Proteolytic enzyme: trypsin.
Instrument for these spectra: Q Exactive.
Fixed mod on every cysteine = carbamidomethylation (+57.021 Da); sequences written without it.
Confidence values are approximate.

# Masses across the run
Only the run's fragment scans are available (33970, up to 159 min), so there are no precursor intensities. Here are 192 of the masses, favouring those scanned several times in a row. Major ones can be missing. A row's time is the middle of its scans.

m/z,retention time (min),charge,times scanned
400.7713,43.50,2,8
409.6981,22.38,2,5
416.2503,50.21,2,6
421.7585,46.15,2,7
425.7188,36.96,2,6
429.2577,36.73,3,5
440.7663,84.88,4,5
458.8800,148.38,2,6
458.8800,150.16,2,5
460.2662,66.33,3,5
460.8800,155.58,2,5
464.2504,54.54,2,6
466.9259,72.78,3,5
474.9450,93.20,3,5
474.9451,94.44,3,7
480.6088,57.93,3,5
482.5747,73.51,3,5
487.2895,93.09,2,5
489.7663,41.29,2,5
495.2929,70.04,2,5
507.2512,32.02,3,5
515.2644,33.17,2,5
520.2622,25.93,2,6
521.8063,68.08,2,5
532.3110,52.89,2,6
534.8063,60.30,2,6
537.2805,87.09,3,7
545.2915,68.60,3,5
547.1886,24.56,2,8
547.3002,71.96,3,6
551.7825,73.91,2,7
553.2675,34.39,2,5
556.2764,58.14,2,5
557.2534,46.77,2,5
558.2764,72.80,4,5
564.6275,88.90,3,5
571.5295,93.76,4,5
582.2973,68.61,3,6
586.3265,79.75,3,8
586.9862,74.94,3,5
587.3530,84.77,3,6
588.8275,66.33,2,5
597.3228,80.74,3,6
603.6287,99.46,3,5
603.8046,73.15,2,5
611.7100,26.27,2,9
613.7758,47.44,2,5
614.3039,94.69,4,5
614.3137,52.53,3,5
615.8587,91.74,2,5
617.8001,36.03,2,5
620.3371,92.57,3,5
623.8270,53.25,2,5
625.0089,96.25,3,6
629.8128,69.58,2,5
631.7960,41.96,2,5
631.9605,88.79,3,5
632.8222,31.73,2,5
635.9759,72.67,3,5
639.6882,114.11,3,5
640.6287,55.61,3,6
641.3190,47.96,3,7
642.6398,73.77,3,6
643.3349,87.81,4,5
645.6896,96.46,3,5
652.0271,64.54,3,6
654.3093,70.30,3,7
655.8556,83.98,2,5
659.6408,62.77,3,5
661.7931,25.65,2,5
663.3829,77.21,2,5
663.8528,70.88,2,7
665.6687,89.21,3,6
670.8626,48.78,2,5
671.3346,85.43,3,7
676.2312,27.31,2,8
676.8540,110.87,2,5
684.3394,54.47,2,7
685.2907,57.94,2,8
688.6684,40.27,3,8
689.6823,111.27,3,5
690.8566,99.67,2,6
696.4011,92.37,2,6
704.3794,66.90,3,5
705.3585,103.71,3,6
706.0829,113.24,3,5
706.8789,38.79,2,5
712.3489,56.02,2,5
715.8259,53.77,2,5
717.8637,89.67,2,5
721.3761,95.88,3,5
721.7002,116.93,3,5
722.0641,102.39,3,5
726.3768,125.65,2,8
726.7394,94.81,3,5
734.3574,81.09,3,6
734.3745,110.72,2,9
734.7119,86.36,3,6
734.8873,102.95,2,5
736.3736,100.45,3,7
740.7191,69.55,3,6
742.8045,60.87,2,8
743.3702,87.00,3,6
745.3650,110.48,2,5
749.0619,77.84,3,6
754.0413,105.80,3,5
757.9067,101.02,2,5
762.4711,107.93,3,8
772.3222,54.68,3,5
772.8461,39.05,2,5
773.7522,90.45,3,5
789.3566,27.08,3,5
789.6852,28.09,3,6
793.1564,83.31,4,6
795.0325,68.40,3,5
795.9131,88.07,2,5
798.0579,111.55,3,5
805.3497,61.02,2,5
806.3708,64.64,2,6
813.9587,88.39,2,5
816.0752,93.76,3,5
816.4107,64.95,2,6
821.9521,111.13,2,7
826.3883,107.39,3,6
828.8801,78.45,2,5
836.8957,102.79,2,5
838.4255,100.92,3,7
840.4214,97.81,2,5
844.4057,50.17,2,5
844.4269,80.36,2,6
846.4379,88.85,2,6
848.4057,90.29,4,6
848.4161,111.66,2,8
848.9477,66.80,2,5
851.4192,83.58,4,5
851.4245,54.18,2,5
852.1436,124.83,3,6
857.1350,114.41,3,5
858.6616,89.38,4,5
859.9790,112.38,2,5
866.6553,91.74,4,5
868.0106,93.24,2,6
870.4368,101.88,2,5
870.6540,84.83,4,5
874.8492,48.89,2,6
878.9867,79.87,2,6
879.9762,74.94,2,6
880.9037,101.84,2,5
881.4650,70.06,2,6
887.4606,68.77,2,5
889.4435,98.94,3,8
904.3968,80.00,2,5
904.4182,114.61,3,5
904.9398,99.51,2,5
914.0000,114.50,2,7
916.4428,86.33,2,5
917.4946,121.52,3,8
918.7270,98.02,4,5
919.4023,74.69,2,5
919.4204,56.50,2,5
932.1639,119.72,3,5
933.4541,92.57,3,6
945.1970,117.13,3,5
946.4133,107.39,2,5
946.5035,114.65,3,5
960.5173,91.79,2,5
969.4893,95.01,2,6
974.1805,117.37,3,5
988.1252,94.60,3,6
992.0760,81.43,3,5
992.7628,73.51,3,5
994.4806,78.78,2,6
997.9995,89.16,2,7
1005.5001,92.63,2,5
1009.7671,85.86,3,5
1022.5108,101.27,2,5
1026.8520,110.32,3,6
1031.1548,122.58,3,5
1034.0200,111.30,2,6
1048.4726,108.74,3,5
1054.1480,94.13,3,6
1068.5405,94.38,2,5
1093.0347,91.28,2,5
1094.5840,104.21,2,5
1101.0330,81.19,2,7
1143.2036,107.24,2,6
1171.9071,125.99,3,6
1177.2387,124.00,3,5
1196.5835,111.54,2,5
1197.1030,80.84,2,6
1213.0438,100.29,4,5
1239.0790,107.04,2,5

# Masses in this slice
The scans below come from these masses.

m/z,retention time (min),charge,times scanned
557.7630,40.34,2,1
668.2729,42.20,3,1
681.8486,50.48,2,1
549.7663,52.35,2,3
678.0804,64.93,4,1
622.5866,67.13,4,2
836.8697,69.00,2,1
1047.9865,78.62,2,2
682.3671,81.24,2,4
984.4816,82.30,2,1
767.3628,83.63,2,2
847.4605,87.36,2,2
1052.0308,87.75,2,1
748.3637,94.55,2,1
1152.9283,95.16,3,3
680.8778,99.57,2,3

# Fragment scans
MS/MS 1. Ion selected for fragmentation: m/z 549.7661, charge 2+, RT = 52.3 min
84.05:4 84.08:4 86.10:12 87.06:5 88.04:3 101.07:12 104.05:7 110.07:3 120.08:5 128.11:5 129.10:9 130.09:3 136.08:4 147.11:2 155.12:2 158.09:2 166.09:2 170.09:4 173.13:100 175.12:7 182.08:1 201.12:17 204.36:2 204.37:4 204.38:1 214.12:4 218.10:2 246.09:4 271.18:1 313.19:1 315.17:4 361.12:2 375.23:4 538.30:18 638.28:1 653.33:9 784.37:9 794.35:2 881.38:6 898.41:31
Best candidate: TVNMDYSLR [very strong, 99%]
Peak assignments: 86.10 imm(L/I), 87.06 imm(N), 88.04 imm(D), 104.05 imm(M), 136.08 imm(Y), 158.09 y1-NH3, 173.13 a2, 175.12 y1, 201.12 b2, 214.12 int(VN), 218.10 int(NM-CO), 246.09 int(NM), 271.18 y2-NH3, 315.17 b3, 361.12 int(NMD), 375.23 y3, 538.30 y4, 653.33 y5, 784.37 y6, 881.38 y7-NH3, 898.41 y7

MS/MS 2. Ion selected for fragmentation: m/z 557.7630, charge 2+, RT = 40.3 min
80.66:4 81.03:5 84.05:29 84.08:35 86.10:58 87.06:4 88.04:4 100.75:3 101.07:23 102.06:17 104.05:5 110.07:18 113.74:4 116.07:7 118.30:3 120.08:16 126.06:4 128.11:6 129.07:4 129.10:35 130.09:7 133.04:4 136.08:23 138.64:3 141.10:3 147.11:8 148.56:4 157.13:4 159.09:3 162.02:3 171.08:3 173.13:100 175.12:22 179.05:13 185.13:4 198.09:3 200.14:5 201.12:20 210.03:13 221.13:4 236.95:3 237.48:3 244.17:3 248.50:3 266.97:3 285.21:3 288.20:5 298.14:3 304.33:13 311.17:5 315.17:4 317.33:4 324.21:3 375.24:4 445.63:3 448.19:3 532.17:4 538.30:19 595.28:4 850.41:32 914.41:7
Relative to scan 1, this peptide measures about 15.99 Da heavier. The peaks in common include scan 1's b2, b3, y1, y3 and y4. Shifted by that mass: that scan's y7 to 914.41.
Best candidate: TVNM(+15.99)DYSLR [very strong, 99%]
Peak assignments: 86.10 imm(L/I), 87.06 imm(N), 88.04 imm(D), 104.05 imm(M), 136.08 imm(Y), 173.13 a2, 175.12 y1, 201.12 b2, 288.20 y2, 298.14 b3-NH3, 315.17 b3, 375.24 y3, 538.30 y4, 850.41 y7-CH4SO, 914.41 y7

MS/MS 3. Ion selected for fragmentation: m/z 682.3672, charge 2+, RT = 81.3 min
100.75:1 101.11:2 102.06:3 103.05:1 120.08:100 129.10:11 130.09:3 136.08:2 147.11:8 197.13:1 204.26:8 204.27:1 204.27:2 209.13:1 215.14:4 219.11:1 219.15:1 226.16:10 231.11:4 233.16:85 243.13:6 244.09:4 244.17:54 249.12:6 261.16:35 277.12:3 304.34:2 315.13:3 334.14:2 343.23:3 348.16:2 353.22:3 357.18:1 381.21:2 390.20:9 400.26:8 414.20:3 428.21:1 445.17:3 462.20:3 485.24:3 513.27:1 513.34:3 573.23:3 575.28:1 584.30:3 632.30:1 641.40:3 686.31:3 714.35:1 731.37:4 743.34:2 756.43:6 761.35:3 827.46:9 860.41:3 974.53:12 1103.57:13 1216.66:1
Best candidate: unidentified

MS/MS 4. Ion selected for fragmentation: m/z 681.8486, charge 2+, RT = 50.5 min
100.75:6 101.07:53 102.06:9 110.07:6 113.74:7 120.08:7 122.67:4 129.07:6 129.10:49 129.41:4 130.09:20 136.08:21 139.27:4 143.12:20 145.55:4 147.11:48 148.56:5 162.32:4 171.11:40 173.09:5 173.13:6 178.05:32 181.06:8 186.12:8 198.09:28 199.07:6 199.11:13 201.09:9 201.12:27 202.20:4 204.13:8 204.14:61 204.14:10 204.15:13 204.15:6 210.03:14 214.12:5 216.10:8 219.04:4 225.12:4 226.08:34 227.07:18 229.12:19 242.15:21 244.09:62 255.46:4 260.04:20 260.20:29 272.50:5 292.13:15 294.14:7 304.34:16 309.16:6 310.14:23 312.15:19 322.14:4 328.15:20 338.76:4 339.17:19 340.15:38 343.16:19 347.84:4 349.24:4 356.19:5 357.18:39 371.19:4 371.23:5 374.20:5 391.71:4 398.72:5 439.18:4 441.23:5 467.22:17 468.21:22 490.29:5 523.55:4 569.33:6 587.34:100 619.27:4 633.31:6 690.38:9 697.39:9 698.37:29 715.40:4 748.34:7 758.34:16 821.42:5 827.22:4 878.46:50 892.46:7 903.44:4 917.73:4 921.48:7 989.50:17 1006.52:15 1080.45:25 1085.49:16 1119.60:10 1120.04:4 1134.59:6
Best candidate: QDLQYQPTELK [very strong, 99%]
Peak assignments: 101.07 a1, 102.06 imm(E), 129.10 y1-H2O, 130.09 y1-NH3, 136.08 imm(Y), 147.11 y1, 171.11 int(PT-CO), 199.11 int(PT), 201.12 int(DL-CO), 216.10 a2, 226.08 b2-H2O, 227.07 b2-NH3, 229.12 int(DL), 242.15 int(LQ), 244.09 b2, 260.20 y2, 292.13 int(QY), 310.14 int(PTE-H2O), 328.15 int(PTE), 339.17 b3-H2O, 340.15 b3-NH3, 357.18 b3, 371.23 y3-H2O, 441.23 int(PTEL), 467.22 b4-H2O, 468.21 b4-NH3, 490.29 y4, 569.33 y5-H2O, 587.34 y5, 697.39 y6-H2O, 698.37 y6-NH3, 715.40 y6, 758.34 b6-H2O, 878.46 y7, 989.50 y8-NH3, 1006.52 y8, 1085.49 b9-H2O, 1119.60 y9

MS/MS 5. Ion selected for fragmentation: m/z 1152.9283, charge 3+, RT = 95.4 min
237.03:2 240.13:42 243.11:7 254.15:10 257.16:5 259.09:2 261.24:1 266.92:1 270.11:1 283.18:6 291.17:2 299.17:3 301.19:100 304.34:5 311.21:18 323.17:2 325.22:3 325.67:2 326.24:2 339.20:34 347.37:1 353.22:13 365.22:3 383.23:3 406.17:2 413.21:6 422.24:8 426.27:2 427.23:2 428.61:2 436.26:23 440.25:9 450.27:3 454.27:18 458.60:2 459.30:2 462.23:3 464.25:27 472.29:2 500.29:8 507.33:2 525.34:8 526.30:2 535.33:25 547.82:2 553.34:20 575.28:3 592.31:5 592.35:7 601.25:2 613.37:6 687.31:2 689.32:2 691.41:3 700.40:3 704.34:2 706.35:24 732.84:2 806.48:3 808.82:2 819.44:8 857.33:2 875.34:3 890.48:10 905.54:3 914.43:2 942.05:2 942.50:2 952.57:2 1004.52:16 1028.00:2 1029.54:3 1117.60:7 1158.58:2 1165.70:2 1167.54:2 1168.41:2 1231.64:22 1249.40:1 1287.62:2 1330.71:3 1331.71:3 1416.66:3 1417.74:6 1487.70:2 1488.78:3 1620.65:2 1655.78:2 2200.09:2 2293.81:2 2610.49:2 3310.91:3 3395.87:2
Best candidate: no reliable match

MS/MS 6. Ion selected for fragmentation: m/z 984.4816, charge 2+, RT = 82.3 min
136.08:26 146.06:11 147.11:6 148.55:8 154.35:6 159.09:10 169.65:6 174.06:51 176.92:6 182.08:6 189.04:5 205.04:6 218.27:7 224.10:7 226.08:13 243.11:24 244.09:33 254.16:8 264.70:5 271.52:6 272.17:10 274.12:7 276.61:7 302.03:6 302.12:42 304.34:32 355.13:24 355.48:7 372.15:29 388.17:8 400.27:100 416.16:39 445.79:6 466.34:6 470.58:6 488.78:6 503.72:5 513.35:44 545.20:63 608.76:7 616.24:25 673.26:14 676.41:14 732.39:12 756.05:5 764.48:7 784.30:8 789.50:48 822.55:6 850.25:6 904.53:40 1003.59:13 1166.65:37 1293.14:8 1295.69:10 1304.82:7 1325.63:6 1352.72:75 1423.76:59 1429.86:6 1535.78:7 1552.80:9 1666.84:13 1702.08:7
Best candidate: (+42.01)-MQNEAGEYVDLYIPRK [very strong, 99%]
Peak assignments: 136.08 imm(Y), 146.06 a1, 147.11 y1, 174.06 b1, 226.08 int(NE-H2O), 243.11 int(QN), 244.09 int(NE), 254.16 int(PR), 274.12 a2, 302.12 b2, 372.15 int(QNE), 388.17 a3, 400.27 y3, 416.16 b3, 513.35 y4, 545.20 b4, 616.24 b5, 673.26 b6, 676.41 y5, 784.30 b7-H2O, 789.50 y6, 904.53 y7, 1003.59 y8, 1166.65 y9, 1295.69 y10, 1352.72 y11, 1423.76 y12, 1535.78 y13-NH3, 1552.80 y13, 1666.84 y14

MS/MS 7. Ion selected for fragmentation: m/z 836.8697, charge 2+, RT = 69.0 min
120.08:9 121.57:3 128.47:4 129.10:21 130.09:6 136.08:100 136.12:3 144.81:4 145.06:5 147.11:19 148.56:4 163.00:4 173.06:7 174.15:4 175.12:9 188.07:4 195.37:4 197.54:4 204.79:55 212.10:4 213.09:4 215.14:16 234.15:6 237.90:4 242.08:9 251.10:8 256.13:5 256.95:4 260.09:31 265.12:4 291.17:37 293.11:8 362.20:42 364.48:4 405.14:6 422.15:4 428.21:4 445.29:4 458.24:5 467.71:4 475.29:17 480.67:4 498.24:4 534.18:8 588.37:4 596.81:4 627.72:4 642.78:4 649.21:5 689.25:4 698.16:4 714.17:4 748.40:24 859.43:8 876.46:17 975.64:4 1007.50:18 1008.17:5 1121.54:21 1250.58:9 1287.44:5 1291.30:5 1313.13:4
Best candidate: DGSYENMQCLLAGSK [very strong, 99%]
Peak assignments: 129.10 y1-H2O, 130.09 y1-NH3, 136.08 imm(Y), 145.06 a2, 147.11 y1, 173.06 b2, 234.15 y2, 242.08 b3-H2O, 251.10 int(SY), 260.09 b3, 265.12 int(YE-CO), 291.17 y3, 293.11 int(YE), 362.20 y4, 405.14 b4-H2O, 458.24 int(CLLA), 475.29 y5, 534.18 b5-H2O, 588.37 y6, 649.21 b6-NH3, 748.40 y7, 859.43 y8-NH3, 876.46 y8, 1007.50 y9, 1121.54 y10, 1250.58 y11

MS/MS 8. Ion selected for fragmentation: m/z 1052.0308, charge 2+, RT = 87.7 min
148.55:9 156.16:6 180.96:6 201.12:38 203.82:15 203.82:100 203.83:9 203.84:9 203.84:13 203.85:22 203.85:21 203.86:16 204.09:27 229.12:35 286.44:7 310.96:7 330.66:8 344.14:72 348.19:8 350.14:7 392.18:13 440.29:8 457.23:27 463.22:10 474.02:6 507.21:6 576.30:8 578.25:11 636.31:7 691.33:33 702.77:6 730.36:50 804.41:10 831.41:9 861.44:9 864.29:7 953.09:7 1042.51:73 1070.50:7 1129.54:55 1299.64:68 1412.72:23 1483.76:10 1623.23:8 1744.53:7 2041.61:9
Best candidate: none found

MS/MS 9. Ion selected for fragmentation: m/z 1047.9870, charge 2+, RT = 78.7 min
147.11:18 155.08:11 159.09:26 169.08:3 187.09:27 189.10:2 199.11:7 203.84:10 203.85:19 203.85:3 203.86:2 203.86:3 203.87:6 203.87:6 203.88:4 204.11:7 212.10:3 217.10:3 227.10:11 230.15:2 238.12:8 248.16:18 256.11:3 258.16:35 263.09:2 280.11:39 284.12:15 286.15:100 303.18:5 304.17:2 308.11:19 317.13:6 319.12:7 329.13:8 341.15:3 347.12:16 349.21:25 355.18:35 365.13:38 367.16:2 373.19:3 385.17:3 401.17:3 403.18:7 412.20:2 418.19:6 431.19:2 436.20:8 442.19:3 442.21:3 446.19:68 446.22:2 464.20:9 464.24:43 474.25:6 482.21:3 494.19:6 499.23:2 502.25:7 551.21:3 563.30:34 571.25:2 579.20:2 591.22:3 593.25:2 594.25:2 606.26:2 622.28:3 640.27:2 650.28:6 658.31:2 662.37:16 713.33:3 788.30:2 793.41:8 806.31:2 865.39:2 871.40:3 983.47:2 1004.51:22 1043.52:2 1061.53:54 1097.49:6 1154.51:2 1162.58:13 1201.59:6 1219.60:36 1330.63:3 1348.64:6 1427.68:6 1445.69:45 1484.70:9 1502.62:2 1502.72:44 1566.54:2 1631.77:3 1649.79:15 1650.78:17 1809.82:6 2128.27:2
Best candidate: VWCFGPEGTGPNMVVDTTK [very strong, 99%]
Peak assignments: 147.11 y1, 155.08 int(GP), 159.09 imm(W), 199.11 int(PE-CO), 212.10 int(PN), 227.10 int(PE), 230.15 y2-H2O, 248.16 y2, 258.16 a2, 280.11 int(CF-CO), 284.12 int(GPE), 286.15 b2, 308.11 int(CF), 319.12 int(WC-CO), 341.15 int(GPEG), 347.12 int(WC), 349.21 y3, 365.13 int(CFG), 385.17 int(PEGT), 418.19 a3, 431.19 int(FGPE), 442.19 int(PEGTG), 442.21 int(PNMV), 446.19 b3, 446.22 y4-H2O, 464.24 y4, 494.19 int(WCF), 551.21 int(WCFG), 563.30 y5, 593.25 b4, 622.28 a5, 650.28 b5, 662.37 y6, 793.41 y7, 1004.51 y9, 1043.52 y10-H2O, 1061.53 y10, 1162.58 y11, 1201.59 y12-H2O, 1219.60 y12, 1330.63 y13-H2O, 1348.64 y13, 1427.68 y14-H2O, 1445.69 y14, 1484.70 y15-H2O, 1502.72 y15, 1631.77 y16-H2O, 1649.79 y16, 1650.78 y16 isotope, 1809.82 y17

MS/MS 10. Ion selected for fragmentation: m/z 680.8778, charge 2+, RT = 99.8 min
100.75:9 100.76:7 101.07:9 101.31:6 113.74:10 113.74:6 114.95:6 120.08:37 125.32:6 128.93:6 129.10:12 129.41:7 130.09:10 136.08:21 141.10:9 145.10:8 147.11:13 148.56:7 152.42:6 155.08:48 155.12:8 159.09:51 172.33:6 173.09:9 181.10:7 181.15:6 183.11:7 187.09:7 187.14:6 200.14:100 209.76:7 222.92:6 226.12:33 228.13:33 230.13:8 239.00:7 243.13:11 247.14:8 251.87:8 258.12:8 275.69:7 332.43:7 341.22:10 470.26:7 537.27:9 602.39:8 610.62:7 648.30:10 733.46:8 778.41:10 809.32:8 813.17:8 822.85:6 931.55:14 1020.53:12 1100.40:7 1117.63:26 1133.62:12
Best candidate: NIIELLQDFQK [very strong, 99%]
Peak assignments: 101.07 imm(Q), 120.08 imm(F), 129.10 y1-H2O, 130.09 y1-NH3, 147.11 y1, 200.14 a2, 228.13 b2, 341.22 b3, 470.26 b4, 537.27 y4, 648.30 y5-NH3, 778.41 y6, 1020.53 y8, 1133.62 y9

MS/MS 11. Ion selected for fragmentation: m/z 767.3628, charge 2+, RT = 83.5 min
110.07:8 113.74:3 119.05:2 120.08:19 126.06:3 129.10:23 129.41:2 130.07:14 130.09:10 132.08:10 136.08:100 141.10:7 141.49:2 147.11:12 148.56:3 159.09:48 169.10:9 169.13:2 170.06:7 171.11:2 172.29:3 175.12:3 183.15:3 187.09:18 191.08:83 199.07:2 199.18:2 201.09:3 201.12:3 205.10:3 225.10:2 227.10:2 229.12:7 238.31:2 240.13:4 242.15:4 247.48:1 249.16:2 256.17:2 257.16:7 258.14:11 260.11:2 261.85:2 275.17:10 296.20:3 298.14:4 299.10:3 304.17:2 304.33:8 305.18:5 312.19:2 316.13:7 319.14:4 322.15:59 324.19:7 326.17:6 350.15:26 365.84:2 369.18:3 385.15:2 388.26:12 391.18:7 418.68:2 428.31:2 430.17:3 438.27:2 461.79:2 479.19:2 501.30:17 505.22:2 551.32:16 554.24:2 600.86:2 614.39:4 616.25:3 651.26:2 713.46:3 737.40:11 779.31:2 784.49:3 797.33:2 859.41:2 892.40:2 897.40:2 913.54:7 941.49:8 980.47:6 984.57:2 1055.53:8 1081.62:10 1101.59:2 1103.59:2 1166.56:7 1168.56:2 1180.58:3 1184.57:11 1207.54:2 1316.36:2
Best candidate: YWENGFWYLQK [very strong, 99%]
Peak assignments: 120.08 imm(F), 129.10 y1-H2O, 130.09 y1-NH3, 136.08 imm(Y), 147.11 y1, 159.09 imm(W), 205.10 int(GF), 242.15 int(LQ), 257.16 y2-H2O, 258.14 y2-NH3, 275.17 y2, 316.13 int(WE), 319.14 int(NGF), 322.15 a2, 350.15 b2, 388.26 y3, 391.18 int(GFW), 430.17 int(WEN), 479.19 b3, 505.22 int(NGFW), 551.32 y4, 554.24 int(GFWY), 737.40 y5, 779.31 b6-H2O, 797.33 b6, 941.49 y7, 1055.53 y8, 1166.56 y9-H2O, 1184.57 y9

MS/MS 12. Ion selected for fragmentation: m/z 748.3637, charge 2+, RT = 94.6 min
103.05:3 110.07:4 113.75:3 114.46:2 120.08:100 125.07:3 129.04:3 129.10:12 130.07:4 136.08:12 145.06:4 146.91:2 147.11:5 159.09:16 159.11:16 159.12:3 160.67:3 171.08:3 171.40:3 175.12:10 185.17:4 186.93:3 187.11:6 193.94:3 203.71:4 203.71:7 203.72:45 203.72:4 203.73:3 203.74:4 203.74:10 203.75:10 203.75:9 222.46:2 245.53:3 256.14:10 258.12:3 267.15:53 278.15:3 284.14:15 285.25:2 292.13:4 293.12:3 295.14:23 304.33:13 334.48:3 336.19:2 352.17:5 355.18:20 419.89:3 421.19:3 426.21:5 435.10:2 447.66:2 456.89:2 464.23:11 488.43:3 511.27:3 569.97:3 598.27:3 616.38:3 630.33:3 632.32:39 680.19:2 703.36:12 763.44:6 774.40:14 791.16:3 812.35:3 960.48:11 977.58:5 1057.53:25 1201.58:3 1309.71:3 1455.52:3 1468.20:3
Best candidate: FFGSPWAAPAWMK [very strong, 99%]
Peak assignments: 120.08 imm(F), 129.10 y1-H2O, 145.06 int(GS), 147.11 y1, 159.09 imm(W), 256.14 int(PW-CO), 258.12 int(WA), 267.15 a2, 278.15 y2, 284.14 int(PW), 292.13 int(FGS), 295.14 b2, 352.17 b3, 355.18 int(PWA), 421.19 b4-H2O, 426.21 int(PWAA), 464.23 y3, 632.32 y5, 703.36 y6, 774.40 y7, 960.48 y8, 1057.53 y9, 1201.58 y11

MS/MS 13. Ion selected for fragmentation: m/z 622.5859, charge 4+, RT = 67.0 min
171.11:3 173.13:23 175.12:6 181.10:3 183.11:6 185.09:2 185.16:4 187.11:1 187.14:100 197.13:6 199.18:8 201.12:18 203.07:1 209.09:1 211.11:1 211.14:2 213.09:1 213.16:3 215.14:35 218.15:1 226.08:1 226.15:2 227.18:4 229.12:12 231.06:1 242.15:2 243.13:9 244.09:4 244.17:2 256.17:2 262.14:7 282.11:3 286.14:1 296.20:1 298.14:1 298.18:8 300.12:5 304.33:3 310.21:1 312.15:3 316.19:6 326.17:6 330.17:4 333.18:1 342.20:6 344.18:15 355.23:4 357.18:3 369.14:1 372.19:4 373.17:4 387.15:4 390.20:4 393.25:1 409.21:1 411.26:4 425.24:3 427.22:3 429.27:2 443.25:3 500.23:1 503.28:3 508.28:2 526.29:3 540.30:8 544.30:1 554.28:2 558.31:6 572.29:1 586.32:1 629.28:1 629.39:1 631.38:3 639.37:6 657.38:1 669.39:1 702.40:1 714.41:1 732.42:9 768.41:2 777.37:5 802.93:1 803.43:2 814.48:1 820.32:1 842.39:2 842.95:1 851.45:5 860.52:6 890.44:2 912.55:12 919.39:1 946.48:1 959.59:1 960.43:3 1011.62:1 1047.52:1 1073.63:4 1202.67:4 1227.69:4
Best candidate: TITLEVEPSDSIENVKTKIQDK [very strong, 99%]
Peak assignments: 173.13 int(SI-CO), 183.11 int(SI-H2O), 185.09 int(PS), 187.14 a2, 197.13 b2-H2O, 201.12 int(SI), 203.07 int(SD), 211.11 int(EV-H2O), 215.14 b2, 226.08 int(EN-H2O), 229.12 int(EV), 242.15 int(IQ), 243.13 int(LE), 244.09 int(EN), 262.14 y2, 282.11 int(PSD-H2O), 298.18 b3-H2O, 300.12 int(PSD), 312.15 int(SIE-H2O), 316.19 b3, 326.17 int(VEP), 330.17 int(SIE), 342.20 int(LEV), 344.18 int(TLE), 357.18 int(IEN), 372.19 y3-H2O, 373.17 y3-NH3, 387.15 int(PSDS), 390.20 y3, 411.26 b4-H2O, 429.27 b4, 443.25 int(TLEV), 500.23 int(PSDSI), 503.28 y4, 540.30 b5-H2O, 558.31 b5, 629.28 int(PSDSIE), 629.39 a6, 631.38 y5, 639.37 b6-H2O, 657.38 b6, 714.41 y6-H2O, 732.42 y6, 768.41 b7-H2O, 802.93 y14++, 803.43 y14++ isotope, 851.45 y15++, 860.52 y7, 959.59 y8, 1073.63 y9, 1202.67 y10

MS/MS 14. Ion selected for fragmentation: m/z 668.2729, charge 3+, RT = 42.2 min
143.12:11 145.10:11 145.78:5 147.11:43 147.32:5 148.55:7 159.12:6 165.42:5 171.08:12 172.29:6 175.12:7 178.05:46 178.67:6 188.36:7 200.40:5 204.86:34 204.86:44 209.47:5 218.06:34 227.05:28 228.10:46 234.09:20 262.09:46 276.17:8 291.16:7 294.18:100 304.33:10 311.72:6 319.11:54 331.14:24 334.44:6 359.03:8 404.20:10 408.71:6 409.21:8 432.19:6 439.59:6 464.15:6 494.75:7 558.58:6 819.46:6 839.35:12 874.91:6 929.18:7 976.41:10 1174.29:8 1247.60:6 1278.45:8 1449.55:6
Best candidate: TCGLCGTYNHNSNDDFK [very strong, 99%]
Peak assignments: 147.11 y1, 234.09 a2, 262.09 b2, 276.17 y2-H2O, 294.18 y2, 319.11 b3, 331.14 int(CGL), 404.20 a4, 409.21 y3, 432.19 b4, 839.35 y7, 976.41 y8

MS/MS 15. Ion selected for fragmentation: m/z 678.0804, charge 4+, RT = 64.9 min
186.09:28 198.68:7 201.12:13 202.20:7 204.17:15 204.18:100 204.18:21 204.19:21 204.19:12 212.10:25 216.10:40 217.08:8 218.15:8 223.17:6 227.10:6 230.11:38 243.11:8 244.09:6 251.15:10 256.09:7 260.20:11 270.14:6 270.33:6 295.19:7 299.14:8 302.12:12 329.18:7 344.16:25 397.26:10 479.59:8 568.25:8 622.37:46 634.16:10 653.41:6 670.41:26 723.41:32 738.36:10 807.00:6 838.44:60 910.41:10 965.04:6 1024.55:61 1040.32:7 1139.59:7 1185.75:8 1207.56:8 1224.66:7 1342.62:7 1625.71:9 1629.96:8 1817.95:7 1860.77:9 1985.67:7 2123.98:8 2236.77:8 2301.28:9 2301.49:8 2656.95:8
Best candidate: TGANPGFHEAVGDTMSLSVDTPQHLK [strong, 90%]
Peak assignments: 212.10 b3-H2O, 230.11 b3, 243.11 int(GAN), 260.20 y2, 344.16 b4, 397.26 y3, 568.25 int(PGFHE), 622.37 y5, 723.41 y6, 838.44 y7, 1024.55 y9, 1224.66 y11

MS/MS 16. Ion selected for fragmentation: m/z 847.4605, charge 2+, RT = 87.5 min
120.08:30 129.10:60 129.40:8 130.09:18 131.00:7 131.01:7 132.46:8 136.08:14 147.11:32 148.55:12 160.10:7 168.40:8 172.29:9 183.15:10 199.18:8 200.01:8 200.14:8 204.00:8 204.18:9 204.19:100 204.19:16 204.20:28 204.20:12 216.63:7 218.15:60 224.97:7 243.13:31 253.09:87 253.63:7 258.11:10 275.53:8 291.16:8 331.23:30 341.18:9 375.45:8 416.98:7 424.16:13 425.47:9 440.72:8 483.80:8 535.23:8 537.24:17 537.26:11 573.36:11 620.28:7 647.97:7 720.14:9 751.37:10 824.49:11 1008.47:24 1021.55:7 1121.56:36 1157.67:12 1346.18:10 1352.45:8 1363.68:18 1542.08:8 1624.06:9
Best candidate: HDGNLTLEQIIEIAK [very strong, 99%]
Peak assignments: 129.10 y1-H2O, 130.09 y1-NH3, 147.11 y1, 200.14 y2-H2O, 218.15 y2, 253.09 b2, 331.23 y3, 424.16 b4, 537.24 b5, 573.36 y5, 620.28 b6-H2O, 751.37 b7, 1008.47 b9, 1121.56 b10, 1157.67 y10, 1363.68 b12

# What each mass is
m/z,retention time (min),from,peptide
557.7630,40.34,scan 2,TVNM(+15.99)DYSLR
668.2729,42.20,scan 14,TCGLCGTYNHNSNDDFK
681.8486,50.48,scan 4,QDLQYQPTELK
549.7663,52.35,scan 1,TVNMDYSLR
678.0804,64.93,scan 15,TGANPGFHEAVGDTMSLSVDTPQHLK
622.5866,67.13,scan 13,TITLEVEPSDSIENVKTKIQDK
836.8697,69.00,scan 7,DGSYENMQCLLAGSK
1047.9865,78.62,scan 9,VWCFGPEGTGPNMVVDTTK
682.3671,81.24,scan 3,unknown
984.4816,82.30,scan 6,(+42.01)-MQNEAGEYVDLYIPRK
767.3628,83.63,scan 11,YWENGFWYLQK
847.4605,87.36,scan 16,HDGNLTLEQIIEIAK
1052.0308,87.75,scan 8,unknown
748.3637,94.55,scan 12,FFGSPWAAPAWMK
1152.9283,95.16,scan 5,unknown
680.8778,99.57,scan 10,NIIELLQDFQK